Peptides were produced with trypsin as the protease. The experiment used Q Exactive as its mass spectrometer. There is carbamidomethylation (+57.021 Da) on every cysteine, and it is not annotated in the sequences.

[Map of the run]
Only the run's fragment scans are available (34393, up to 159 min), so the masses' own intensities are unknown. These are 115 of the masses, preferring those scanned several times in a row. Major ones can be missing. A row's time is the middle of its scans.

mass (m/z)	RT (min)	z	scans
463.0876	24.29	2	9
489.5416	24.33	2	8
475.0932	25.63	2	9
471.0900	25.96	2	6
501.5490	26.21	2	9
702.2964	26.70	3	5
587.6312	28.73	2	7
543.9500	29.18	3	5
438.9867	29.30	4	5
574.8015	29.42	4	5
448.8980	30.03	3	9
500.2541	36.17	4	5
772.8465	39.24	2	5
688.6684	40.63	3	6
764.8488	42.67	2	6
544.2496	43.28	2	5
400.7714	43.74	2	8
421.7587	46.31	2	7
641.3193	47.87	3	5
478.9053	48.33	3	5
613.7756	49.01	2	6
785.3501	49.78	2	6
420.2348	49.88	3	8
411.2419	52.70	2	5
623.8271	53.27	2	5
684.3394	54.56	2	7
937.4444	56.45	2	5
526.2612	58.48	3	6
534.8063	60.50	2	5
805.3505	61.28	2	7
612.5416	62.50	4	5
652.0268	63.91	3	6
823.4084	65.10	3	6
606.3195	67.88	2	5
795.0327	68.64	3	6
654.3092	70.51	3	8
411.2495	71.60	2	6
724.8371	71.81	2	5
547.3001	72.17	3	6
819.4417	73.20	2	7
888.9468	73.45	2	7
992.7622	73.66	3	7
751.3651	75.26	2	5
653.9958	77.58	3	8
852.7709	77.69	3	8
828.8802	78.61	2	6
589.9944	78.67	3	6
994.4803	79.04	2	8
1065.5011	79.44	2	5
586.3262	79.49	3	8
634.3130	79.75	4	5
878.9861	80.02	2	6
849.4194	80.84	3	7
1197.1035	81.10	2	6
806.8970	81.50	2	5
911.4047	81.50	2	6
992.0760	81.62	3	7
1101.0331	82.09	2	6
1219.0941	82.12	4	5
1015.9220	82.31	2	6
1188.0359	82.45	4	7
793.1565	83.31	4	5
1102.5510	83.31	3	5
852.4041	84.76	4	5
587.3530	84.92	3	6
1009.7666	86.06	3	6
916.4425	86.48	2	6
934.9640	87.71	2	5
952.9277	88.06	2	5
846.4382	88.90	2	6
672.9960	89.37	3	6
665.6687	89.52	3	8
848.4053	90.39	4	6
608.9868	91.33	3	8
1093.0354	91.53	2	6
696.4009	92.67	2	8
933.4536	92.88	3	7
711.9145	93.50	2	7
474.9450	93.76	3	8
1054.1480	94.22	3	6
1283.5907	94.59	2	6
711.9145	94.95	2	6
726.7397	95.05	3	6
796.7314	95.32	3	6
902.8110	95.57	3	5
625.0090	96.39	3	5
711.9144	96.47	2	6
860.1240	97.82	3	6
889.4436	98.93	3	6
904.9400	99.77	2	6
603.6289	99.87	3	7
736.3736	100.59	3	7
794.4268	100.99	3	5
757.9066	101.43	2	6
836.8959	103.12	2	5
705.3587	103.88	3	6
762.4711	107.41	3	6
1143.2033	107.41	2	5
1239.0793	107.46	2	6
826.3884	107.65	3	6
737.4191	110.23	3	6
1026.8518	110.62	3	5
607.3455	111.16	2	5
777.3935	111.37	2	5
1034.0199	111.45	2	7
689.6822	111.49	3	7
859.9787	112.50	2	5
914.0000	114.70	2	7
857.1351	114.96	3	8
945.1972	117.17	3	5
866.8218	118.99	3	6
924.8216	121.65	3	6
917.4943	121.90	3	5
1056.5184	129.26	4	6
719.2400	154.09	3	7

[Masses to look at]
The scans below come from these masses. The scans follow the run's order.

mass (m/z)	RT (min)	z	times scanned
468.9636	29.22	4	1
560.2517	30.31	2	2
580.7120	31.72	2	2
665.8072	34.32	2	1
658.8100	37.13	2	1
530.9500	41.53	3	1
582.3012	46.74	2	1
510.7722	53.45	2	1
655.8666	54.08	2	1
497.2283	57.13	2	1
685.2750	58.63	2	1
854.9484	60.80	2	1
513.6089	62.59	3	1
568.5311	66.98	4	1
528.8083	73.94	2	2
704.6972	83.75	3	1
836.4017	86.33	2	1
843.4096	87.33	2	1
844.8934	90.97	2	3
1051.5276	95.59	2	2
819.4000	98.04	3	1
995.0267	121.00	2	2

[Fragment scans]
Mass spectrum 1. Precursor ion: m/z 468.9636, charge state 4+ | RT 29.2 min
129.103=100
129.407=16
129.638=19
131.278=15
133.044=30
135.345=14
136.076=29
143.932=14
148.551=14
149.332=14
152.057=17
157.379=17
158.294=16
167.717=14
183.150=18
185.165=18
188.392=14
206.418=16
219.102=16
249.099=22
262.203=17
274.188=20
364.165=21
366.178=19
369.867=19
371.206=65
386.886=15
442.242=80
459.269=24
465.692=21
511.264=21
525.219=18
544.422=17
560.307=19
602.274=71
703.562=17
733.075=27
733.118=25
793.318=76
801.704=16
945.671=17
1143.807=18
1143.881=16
Interpreted peaks: y1-H2O at 129.103; imm C(cam) at 133.044; y3 at 364.165; int VEH at 366.178; b3 at 371.206; b4 at 442.242; y8++ at 465.692; b5 at 602.274; y7 at 793.318
Interpretation: VRDACIVEHGEENCGK
Reliability: good, 90%

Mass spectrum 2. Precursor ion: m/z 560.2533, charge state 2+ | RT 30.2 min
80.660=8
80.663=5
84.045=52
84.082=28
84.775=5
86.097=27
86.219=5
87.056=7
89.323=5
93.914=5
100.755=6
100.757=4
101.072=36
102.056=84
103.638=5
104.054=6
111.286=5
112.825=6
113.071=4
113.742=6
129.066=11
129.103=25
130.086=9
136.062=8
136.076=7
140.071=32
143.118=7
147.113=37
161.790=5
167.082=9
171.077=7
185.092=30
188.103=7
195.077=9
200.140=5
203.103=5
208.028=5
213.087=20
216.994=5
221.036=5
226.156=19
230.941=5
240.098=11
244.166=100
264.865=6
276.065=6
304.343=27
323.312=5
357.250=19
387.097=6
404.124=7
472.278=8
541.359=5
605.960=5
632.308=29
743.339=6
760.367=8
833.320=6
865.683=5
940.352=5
Interpreted peaks: imm E-H2O at 84.045; imm K-NH3 at 84.082; imm L/I at 86.097; imm Q at 101.072; a1 at 102.056; y1-H2O at 129.103; y1-NH3 at 130.086; y1 at 147.113; a2 at 203.103; b2-H2O at 213.087; y2-H2O at 226.156; y2 at 244.166; int CD at 276.065; y3 at 357.250; int QCD at 404.124; y4 at 472.278; y5 at 632.308; y6-NH3 at 743.339; y6 at 760.367
Interpretation: ETEQCDLPK
Reliability: firm, 98%

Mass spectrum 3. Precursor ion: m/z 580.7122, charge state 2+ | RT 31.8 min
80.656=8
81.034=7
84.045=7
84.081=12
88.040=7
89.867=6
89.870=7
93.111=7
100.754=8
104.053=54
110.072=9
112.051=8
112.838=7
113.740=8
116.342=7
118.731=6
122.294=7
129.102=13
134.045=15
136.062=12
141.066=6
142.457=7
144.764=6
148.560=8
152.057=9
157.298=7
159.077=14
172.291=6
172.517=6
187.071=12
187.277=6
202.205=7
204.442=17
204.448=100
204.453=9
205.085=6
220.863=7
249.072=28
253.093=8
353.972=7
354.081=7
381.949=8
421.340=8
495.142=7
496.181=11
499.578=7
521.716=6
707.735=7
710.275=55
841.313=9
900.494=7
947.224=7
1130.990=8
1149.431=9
Interpreted peaks: imm D at 88.040; imm M at 104.053; imm H at 110.072; y1 at 134.045; y2 at 249.072; b2 at 253.093; b5 at 496.181; b7 at 710.275; b8 at 841.313
Interpretation: HDAGDVDMADD
Reliability: firm, 99%

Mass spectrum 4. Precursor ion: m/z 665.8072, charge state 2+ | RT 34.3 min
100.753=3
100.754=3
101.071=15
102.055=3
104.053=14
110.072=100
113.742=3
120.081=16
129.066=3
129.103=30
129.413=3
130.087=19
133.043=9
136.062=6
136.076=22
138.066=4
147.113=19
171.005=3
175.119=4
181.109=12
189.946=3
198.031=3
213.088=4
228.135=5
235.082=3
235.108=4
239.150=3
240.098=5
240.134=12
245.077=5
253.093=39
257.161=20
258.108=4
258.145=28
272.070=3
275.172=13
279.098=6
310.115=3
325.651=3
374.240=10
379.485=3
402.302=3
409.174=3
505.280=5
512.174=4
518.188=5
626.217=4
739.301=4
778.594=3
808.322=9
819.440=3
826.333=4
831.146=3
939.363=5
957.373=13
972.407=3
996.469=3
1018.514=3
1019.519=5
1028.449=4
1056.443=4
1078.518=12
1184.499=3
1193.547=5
Interpreted peaks: imm Q at 101.071; imm M at 104.053; imm H at 110.072; y1-H2O at 129.103; y1-NH3 at 130.087; y1 at 147.113; int NL at 228.135; b2-H2O at 235.082; b2 at 253.093; y2-H2O at 257.161; y2-NH3 at 258.145; y2 at 275.172; b3 at 310.115; y3 at 374.240; y4 at 505.280; b5 at 512.174; b6 at 626.217; b7 at 739.301; b8-H2O at 808.322; y7 at 819.440; b8 at 826.333; b9-H2O at 939.363; b9 at 957.373; a10 at 1028.449; b10 at 1056.443; y10 at 1078.518; b11 at 1184.499; y11 at 1193.547
Interpretation: HDGSDNLSMVQK
Reliability: firm, 99%

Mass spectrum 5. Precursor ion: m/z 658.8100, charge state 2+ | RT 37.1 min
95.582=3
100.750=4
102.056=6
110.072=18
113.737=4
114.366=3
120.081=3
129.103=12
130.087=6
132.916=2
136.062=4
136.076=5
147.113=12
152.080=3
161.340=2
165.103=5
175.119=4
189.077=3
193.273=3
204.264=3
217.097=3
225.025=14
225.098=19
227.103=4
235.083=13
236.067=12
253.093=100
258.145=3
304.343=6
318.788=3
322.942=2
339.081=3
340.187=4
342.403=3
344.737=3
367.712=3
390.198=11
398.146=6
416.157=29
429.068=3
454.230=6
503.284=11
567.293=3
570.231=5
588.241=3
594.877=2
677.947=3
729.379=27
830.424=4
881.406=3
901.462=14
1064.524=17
Interpreted peaks: imm E at 102.056; imm H at 110.072; y1-H2O at 129.103; y1-NH3 at 130.087; imm Y at 136.076; y1 at 147.113; a2 at 225.098; int PE at 227.103; b2-H2O at 235.083; b2 at 253.093; y2-H2O at 258.145; int PEI at 340.187; y3 at 390.198; b3-H2O at 398.146; b3 at 416.157; int PEIN at 454.230; y4 at 503.284; b5-H2O at 570.231; b5 at 588.241; y6 at 729.379; y7 at 830.424; y8 at 901.462; y9 at 1064.524
Interpretation: DHYATPEINEK
Reliability: firm, 99%

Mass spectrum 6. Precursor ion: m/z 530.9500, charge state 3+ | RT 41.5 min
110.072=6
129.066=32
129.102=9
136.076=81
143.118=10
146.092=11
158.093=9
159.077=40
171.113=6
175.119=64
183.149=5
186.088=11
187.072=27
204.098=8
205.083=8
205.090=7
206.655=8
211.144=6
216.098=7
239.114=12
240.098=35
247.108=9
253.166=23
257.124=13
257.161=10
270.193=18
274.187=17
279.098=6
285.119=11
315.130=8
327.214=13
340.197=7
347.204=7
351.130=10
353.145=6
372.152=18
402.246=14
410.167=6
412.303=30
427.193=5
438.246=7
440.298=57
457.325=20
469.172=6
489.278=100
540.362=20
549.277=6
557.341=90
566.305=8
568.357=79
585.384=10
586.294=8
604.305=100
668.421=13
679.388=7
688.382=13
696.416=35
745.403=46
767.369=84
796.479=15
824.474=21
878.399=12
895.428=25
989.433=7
Interpreted peaks: imm Y at 136.076; int GL-CO at 143.118; y1-NH3 at 158.093; int GL at 171.113; y1 at 175.119; int SQ at 216.098; b2-NH3 at 253.166; int QQ at 257.124; y2-NH3 at 257.161; b2 at 270.193; y2 at 274.187; int YD at 279.098; b3 at 327.214; b6-NH3++ at 340.197; y3 at 402.246; a4 at 412.303; b4 at 440.298; y4 at 489.278; a5 at 540.362; b5 at 568.357; y5-H2O at 586.294; y5 at 604.305; a6 at 668.421; b6-NH3 at 679.388; b6 at 696.416; y6 at 767.369; a7 at 796.479; b7 at 824.474; y7-NH3 at 878.399; y7 at 895.428
Interpretation: LRGLQQQYDSQVR
Reliability: firm, 99%
Likely co-fragmented peptide: DAQGMPLTAR, 2+, precursor 530.27. Ions: b2 at 187.072; b3 at 315.130; y3 at 347.204; b4 at 372.152; y5 at 557.341; y6 at 688.382; y7 at 745.403

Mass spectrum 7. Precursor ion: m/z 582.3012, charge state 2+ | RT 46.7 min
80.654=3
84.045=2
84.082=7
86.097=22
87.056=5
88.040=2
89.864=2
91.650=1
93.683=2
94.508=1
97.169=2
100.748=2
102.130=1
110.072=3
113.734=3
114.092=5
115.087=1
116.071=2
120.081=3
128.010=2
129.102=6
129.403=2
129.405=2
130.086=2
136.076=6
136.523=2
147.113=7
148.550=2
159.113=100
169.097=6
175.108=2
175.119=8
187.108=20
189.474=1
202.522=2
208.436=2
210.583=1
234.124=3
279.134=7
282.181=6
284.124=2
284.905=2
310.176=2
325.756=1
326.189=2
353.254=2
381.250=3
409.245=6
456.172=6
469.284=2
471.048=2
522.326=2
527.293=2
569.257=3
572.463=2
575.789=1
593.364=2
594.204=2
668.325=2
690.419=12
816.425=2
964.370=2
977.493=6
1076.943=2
Interpreted peaks: imm K-NH3 at 84.082; imm L/I at 86.097; imm D at 88.040; y1-H2O at 129.102; y1-NH3 at 130.086; imm Y at 136.076; y1 at 147.113; a2 at 159.113; b2-H2O at 169.097; b2 at 187.108; int PAI at 282.181; b3-H2O at 284.124; y2 at 310.176; int PAIV at 381.250; y3 at 409.245; b5-H2O at 456.172; y4 at 522.326; y5 at 593.364; y6 at 690.419; y9 at 977.493
Interpretation: SVDGDPAIVYK
Reliability: firm, 99%

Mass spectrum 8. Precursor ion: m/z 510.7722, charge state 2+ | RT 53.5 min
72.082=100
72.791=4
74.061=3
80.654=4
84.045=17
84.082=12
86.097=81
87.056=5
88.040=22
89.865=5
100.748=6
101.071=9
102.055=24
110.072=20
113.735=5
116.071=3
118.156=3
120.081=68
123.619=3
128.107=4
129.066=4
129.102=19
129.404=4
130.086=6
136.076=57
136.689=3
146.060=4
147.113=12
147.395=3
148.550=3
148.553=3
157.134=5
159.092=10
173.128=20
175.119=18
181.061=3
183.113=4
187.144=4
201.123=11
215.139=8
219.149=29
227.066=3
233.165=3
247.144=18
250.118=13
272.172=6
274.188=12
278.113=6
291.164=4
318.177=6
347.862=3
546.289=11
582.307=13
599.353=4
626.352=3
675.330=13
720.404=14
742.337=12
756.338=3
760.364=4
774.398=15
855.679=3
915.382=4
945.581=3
Interpreted peaks: imm V at 72.082; imm E-H2O at 84.045; imm K-NH3 at 84.082; imm L/I at 86.097; imm D at 88.040; imm E at 102.055; imm F at 120.081; y1-H2O at 129.102; y1-NH3 at 130.086; y1 at 147.113; a2 at 219.149; b2 at 247.144; y4 at 318.177; y6 at 546.289; y7 at 675.330; y8 at 774.398
Interpretation: VFVELDGGGK
Reliability: fair, 80%

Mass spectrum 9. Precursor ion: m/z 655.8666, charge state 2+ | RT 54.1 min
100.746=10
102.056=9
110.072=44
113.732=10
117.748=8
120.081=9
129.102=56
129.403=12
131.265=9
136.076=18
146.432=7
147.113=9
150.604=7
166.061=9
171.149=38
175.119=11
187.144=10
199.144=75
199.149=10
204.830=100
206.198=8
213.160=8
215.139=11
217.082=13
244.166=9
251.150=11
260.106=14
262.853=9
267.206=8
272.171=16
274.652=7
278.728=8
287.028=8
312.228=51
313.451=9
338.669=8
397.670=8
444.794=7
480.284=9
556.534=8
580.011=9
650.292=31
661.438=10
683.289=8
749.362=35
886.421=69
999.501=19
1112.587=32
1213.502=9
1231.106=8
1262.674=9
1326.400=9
Interpreted peaks: imm E at 102.056; imm H at 110.072; a2 at 171.149; y1 at 175.119; b2 at 199.144; int VI at 213.160; int IH at 251.150; b3 at 312.228; y5 at 650.292; b6 at 661.438; y6 at 749.362; y7 at 886.421; y8 at 999.501; y9 at 1112.587
Interpretation: VVIIHVNEMTR
Reliability: firm, 99%

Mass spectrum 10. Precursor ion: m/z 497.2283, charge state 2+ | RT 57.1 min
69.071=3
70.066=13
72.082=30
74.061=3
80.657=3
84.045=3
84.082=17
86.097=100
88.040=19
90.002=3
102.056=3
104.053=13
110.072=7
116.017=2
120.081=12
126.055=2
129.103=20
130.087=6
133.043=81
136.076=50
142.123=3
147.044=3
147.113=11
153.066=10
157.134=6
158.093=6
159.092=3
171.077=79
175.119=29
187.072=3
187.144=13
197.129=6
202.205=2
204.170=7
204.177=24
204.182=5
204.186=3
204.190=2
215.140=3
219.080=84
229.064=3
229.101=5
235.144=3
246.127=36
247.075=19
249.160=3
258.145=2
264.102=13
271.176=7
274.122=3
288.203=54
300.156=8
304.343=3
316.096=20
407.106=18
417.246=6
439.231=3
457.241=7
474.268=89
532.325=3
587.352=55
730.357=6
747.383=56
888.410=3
Interpreted peaks: imm E-H2O at 84.045; imm L/I at 86.097; a1 at 88.040; imm E at 102.056; imm M at 104.053; imm C(cam) at 133.043; y1-NH3 at 158.093; y1 at 175.119; int GE at 187.072; a2 at 219.080; b2-H2O at 229.064; int CI-CO at 246.127; b2 at 247.075; y2-NH3 at 271.176; int CI at 274.122; y2 at 288.203; int IGE at 300.156; b3 at 407.106; y3 at 417.246; y4-NH3 at 457.241; y4 at 474.268; y5 at 587.352; y6-NH3 at 730.357; y6 at 747.383
Interpretation: DMCIGELR
Reliability: firm, 99%

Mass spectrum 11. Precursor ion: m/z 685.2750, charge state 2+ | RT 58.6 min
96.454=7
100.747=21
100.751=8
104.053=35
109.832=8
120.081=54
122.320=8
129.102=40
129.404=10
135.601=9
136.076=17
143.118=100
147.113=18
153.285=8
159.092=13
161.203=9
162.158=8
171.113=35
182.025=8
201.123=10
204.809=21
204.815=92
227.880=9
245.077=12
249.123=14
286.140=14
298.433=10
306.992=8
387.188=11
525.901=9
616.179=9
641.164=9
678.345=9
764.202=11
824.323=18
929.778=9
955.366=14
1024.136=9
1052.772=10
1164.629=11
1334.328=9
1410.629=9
Interpreted peaks: imm M at 104.053; y1-H2O at 129.102; a2 at 143.118; y1 at 147.113; imm W at 159.092; b2 at 171.113; b3 at 286.140; y6 at 824.323; y7 at 955.366
Interpretation: GLDEMCEDSWK
Reliability: good, 85%

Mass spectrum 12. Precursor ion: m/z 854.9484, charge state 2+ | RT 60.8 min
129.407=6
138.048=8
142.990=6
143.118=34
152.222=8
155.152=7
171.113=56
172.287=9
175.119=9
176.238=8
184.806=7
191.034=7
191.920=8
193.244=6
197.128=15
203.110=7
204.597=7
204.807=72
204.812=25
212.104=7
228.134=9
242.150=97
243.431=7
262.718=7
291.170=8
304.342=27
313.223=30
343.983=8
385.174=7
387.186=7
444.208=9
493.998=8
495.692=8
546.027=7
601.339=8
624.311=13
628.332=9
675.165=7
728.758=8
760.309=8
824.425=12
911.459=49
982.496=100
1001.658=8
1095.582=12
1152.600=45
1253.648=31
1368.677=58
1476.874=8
Interpreted peaks: a2 at 143.118; b2 at 171.113; y1 at 175.119; int VQ at 228.134; b3 at 242.150; int AVDT at 387.186; y5 at 624.311; y7 at 824.425; y8 at 911.459; y9 at 982.496; y10 at 1095.582; y11 at 1152.600; y12 at 1253.648; y13 at 1368.677
Interpretation: IGAVDTGIASTVQTGYR
Reliability: firm, 99%

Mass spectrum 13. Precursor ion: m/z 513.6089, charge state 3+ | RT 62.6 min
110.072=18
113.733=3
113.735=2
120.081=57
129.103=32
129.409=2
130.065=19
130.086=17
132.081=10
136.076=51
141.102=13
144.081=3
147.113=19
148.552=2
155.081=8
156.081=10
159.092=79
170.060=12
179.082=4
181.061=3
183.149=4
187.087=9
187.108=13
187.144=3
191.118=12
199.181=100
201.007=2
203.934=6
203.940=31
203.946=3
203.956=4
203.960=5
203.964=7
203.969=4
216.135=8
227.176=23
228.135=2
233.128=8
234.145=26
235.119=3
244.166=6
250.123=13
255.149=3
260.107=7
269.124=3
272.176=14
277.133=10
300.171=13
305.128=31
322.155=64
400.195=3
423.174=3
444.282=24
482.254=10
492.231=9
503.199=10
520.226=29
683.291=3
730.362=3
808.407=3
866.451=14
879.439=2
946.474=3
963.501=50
Interpreted peaks: imm H at 110.072; y1-H2O at 129.103; y1-NH3 at 130.086; imm Y at 136.076; y1 at 147.113; int PG at 155.081; imm W at 159.092; a2 at 199.181; y2-H2O at 216.135; b2 at 227.176; y2 at 234.145; int HP at 235.119; int PGN at 269.124; int LW-CO at 272.176; int LW at 300.171; int GNNH at 423.174; y4 at 444.282; y9++ at 482.254; int PGNNH at 520.226; y8 at 866.451; y9-NH3 at 946.474; y9 at 963.501
Interpretation: LLWYPGNNHPISK
Reliability: good, 85%
Lower-ranked matches: LLWYPGNNHPLSK (speculative, 10%)
Leucine and isoleucine cannot be told apart here.

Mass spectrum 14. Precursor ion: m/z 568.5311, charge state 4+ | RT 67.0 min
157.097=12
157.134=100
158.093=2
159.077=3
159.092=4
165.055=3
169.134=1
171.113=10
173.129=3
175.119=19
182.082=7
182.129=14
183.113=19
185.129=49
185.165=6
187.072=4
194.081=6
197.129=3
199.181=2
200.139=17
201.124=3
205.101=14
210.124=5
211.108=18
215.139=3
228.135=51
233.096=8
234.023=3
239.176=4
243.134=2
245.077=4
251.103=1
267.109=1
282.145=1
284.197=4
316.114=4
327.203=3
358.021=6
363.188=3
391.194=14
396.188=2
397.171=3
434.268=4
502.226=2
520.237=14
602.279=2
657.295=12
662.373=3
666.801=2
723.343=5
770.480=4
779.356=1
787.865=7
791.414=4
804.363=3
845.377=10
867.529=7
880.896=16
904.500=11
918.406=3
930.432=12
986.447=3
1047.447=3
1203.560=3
Interpreted peaks: -
Interpretation: unassigned

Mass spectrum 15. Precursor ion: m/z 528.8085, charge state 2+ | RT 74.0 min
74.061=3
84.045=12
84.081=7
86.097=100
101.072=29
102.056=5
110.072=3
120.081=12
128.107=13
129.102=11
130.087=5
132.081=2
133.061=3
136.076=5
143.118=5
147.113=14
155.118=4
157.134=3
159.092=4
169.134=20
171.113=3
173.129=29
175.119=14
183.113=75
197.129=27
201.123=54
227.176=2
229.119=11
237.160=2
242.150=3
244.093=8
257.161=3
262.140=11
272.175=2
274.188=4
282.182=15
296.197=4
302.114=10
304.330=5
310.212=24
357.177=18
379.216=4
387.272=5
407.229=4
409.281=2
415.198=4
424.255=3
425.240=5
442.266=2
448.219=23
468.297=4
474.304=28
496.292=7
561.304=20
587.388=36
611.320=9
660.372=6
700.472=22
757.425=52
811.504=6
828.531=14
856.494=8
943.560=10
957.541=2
Interpreted peaks: imm T at 74.061; imm K-NH3 at 84.081; imm L/I at 86.097; y1-H2O at 129.102; y1-NH3 at 130.087; y1 at 147.113; imm W at 159.092; int VP-CO at 169.134; a2 at 173.129; b2-H2O at 183.113; int VP at 197.129; b2 at 201.123; y2 at 262.140; b3-H2O at 282.182; int VPV at 296.197; int WD at 302.114; int PVL at 310.212; y6++ at 379.216; int VPVL at 409.281; int LWD at 415.198; y3 at 448.219; int PVLW at 496.292; y4 at 561.304; int PVLWD at 611.320; y5 at 660.372; y6 at 757.425; y7 at 856.494; y8 at 957.541
Interpretation: VTVPVLWDK
Reliability: firm, 99%

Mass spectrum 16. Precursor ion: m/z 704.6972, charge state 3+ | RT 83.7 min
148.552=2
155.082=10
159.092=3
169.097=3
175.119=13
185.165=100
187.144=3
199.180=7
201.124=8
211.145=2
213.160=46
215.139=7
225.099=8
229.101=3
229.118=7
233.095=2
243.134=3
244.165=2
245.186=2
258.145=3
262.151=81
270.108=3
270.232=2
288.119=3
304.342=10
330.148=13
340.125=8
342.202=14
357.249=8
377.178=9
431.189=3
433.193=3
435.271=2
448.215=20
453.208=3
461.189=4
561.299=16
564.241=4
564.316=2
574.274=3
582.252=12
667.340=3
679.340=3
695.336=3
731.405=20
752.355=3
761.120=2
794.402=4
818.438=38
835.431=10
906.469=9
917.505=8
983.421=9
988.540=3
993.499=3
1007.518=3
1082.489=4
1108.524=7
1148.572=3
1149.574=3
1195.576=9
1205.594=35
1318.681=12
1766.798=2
Interpreted peaks: y1 at 175.119; a2 at 185.165; int VE-CO at 201.124; b2 at 213.160; int EI-CO at 215.139; int SH at 225.099; int VE at 229.118; int EI at 243.134; int AVS at 258.145; y2 at 262.151; int DSH at 340.125; b3 at 342.202; y3 at 377.178; y4-NH3 at 431.189; y4 at 448.215; int IDSH at 453.208; y5 at 561.299; y7 at 731.405; b7 at 794.402; y8 at 818.438; y9 at 917.505; y10 at 988.540; y11 at 1148.572; y11 13C at 1149.574; b11 at 1195.576; y12 at 1205.594; y13 at 1318.681
Interpretation: IVEIDSHIGCAVSGLIADSR
Reliability: firm, 99%
Likely co-fragmented peptide: GPFDSAGVDEFLR, 2+, precursor 705.34. Ions: b2 at 155.082; y3 at 435.271; y4 at 564.316; y5 at 679.340; y7 at 835.431; y8 at 906.469; y9 at 993.499; y10 at 1108.524

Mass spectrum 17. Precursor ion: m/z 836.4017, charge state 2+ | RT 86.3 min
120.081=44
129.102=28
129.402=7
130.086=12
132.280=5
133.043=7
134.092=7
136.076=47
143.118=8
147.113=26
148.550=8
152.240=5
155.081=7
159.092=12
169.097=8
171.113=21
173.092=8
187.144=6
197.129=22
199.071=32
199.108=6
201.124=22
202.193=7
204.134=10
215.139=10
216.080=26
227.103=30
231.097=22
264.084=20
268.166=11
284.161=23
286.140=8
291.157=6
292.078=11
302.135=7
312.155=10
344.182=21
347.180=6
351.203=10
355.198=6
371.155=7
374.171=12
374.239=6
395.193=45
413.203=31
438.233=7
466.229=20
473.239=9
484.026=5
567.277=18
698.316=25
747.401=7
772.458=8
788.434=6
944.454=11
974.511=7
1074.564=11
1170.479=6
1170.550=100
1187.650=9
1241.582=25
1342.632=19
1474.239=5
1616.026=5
Interpreted peaks: imm F at 120.081; y1-H2O at 129.102; y1-NH3 at 130.086; y1 at 147.113; b2-H2O at 199.071; y2 at 204.134; b3-H2O at 312.155; y3 at 351.203; int PEF at 374.171; b4-H2O at 413.203; y4 at 466.229; int PEFV at 473.239; y5 at 567.277; y6 at 698.316; y8 at 944.454; y10 at 1170.550; y11 at 1241.582; y12 at 1342.632
Interpretation: ESLTAPEFVMTDFGK
Reliability: firm, 99%

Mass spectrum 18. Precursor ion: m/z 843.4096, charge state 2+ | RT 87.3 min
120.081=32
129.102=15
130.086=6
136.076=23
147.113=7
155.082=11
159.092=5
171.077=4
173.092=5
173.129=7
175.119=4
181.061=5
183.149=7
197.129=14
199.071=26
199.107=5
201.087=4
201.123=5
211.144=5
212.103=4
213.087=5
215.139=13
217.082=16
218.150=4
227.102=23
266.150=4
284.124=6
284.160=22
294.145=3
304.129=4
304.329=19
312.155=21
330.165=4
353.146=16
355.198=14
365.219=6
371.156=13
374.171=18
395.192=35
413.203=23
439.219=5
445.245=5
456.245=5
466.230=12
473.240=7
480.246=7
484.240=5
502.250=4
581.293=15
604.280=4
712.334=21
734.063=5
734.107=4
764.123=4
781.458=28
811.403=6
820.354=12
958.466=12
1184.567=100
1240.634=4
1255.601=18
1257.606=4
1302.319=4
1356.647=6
Interpreted peaks: -
Interpretation: unknown

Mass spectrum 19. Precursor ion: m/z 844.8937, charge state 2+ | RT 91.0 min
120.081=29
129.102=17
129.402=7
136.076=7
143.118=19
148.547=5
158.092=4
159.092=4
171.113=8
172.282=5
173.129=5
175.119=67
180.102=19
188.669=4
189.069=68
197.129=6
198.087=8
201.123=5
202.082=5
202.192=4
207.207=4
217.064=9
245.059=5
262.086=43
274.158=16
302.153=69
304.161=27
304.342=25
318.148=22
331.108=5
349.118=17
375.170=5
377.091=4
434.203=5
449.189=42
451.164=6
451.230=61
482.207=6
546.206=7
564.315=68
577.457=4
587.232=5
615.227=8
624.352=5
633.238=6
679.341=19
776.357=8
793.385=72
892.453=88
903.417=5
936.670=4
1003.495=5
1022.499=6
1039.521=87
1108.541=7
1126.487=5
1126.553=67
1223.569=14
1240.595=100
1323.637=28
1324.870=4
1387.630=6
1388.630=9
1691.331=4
Interpreted peaks: imm F at 120.081; int GI-CO at 143.118; y1-NH3 at 158.092; int GI at 171.113; y1 at 175.119; b2 at 189.069; int NS at 202.082; int M[+15.9949]N at 262.086; a3 at 274.158; b3 at 302.153; y2 at 304.161; int GIM[+15.9949] at 318.148; int M[+15.9949]NS-H2O at 331.108; int M[+15.9949]NS at 349.118; int IM[+15.9949]N at 375.170; y3-NH3 at 434.203; b4 at 449.189; y3 at 451.230; b5-NH3 at 546.206; y4 at 564.315; b6-NH3 at 633.238; y5 at 679.341; y6-NH3 at 776.357; y6 at 793.385; y7 at 892.453; y8-NH3 at 1022.499; y8 at 1039.521; y9-H2O at 1108.541; y9 at 1126.553; y10-NH3 at 1223.569; y10 at 1240.595; y11-CH4SO at 1323.637; y11 at 1387.630; y11 13C at 1388.630
Interpretation: MGIM[+15.9949]NSFVNDIFER
Reliability: firm, 99%

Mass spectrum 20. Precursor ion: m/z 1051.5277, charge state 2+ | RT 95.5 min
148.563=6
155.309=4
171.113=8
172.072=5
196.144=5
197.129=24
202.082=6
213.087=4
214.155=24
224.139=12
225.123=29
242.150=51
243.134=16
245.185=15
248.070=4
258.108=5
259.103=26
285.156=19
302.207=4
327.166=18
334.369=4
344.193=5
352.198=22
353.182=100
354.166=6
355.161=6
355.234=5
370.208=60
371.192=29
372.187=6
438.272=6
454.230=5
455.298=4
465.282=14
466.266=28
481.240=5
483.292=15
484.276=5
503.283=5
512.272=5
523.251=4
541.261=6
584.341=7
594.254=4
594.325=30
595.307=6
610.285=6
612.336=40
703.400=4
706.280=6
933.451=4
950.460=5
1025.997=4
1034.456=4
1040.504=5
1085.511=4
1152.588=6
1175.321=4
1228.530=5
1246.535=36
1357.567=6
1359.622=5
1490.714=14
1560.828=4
Interpreted peaks: int GL at 171.113; int NG at 172.072; int SN at 202.082; int PD at 213.087; a2 at 214.155; b2-H2O at 224.139; b2-NH3 at 225.123; b2 at 242.150; int LE at 243.134; y2 at 245.185; int SC at 248.070; int SNG at 259.103; int NGL at 285.156; y3 at 302.207; b3-H2O at 352.198; b3-NH3 at 353.182; int LQL at 355.234; b3 at 370.208; int QLE at 371.192; int LSNG at 372.187; a4 at 455.298; b4-H2O at 465.282; b4-NH3 at 466.266; b4 at 483.292; int LQLE at 484.276; y5 at 503.283; int PDGTGL at 541.261; a5 at 584.341; b5-H2O at 594.325; b5-NH3 at 595.307; b5 at 612.336; y7 at 703.400; y9 at 950.460; b11 at 1152.588; y15 at 1490.714
Interpretation: QLQLEPDGTGLSCSLSNGLL
Reliability: good, 90%

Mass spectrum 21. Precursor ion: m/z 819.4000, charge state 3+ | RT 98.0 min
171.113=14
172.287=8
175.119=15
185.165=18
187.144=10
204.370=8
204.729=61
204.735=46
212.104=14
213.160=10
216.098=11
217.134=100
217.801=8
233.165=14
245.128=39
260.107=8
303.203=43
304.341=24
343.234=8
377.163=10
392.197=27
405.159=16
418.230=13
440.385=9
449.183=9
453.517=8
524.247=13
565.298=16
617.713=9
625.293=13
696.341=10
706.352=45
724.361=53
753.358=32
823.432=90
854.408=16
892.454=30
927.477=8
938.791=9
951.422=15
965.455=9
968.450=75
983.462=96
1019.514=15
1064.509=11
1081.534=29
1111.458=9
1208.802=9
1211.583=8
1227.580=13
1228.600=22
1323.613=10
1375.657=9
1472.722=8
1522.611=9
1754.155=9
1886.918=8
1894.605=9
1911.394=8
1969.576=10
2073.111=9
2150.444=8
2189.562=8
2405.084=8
Interpreted peaks: int GI at 171.113; b4++ at 212.104; int NT at 216.098; int PF-CO at 217.134; int PF at 245.128; int VC at 260.107; y3 at 303.203; int PFF at 392.197; int CPF at 405.159; y4 at 418.230; b5 at 524.247; y5 at 565.298; b6 at 625.293; y6 at 696.341; b7-H2O at 706.352; b7 at 724.361; y7 at 753.358; b8 at 823.432; y8 at 854.408; y9-NH3 at 951.422; b9-H2O at 965.455; y9 at 968.450; b9 at 983.462; y10-NH3 at 1064.509; y10 at 1081.534; y11-NH3 at 1211.583; b11 at 1227.580; y11 at 1228.600; y13 at 1472.722
Interpretation: DGIHTTVVCPFFINTGMFDGVK selected as M+1
Reliability: firm, 99%

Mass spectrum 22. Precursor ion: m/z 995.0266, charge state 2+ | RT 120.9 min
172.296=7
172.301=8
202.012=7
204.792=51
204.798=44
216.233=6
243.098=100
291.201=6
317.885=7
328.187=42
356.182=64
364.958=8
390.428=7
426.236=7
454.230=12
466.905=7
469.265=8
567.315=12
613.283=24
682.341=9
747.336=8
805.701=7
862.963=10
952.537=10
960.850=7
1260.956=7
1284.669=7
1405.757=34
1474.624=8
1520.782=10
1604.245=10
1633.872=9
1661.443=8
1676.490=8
Interpreted peaks: b2 at 243.098; a3 at 328.187; b3 at 356.182; int PENI at 454.230; b4 at 469.265; int PENIL at 567.315; y5 at 613.283; y8 at 952.537; y12 at 1405.757; y13 at 1520.782; y14 at 1633.872
Interpretation: [+42.0106]-AEILDPENILLITDSYK
Reliability: good, 90%

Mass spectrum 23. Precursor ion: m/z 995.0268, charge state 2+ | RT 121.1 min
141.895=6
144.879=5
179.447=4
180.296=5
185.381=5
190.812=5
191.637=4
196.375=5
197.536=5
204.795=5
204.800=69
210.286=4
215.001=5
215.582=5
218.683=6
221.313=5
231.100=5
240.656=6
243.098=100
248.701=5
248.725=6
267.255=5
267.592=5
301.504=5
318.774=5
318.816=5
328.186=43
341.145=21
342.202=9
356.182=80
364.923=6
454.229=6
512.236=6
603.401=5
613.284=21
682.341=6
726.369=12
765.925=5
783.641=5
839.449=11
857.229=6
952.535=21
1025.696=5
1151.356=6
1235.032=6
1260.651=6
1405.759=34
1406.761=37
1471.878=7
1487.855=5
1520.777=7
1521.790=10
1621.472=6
Same precursor as scan 22 and at about the same time. The peaks in common include that scan's b2, b3, y5, y8, y12 and y13.
Interpreted peaks: b2 at 243.098; a3 at 328.186; int PEN at 341.145; int ILD at 342.202; b3 at 356.182; int PENI at 454.229; y4 at 512.236; y5 at 613.284; y6 at 726.369; y7 at 839.449; y8 at 952.535; y12 at 1405.759; y12 13C at 1406.761; y13 at 1520.777; y13 13C at 1521.790
Interpretation: [+42.0106]-AEILDPENILLITDSYK
Reliability: firm, 99%

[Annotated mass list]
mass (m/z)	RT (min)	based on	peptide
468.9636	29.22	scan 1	VRDACIVEHGEENCGK
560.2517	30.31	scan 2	ETEQCDLPK
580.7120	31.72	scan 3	HDAGDVDMADD
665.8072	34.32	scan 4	HDGSDNLSMVQK
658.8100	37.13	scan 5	DHYATPEINEK
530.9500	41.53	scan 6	LRGLQQQYDSQVR
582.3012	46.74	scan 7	SVDGDPAIVYK
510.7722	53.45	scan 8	VFVELDGGGK (uncertain)
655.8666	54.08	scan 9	VVIIHVNEMTR
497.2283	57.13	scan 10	DMCIGELR
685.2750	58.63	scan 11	GLDEMCEDSWK
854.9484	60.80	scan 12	IGAVDTGIASTVQTGYR
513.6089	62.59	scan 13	LLWYPGNNHPISK
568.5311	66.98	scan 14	unassigned
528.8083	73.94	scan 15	VTVPVLWDK
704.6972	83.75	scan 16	IVEIDSHIGCAVSGLIADSR
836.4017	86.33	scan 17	ESLTAPEFVMTDFGK
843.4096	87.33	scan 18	unassigned
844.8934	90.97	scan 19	MGIM[+15.9949]NSFVNDIFER
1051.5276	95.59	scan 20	QLQLEPDGTGLSCSLSNGLL
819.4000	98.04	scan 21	DGIHTTVVCPFFINTGMFDGVK selected as M+1
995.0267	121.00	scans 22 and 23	[+42.0106]-AEILDPENILLITDSYK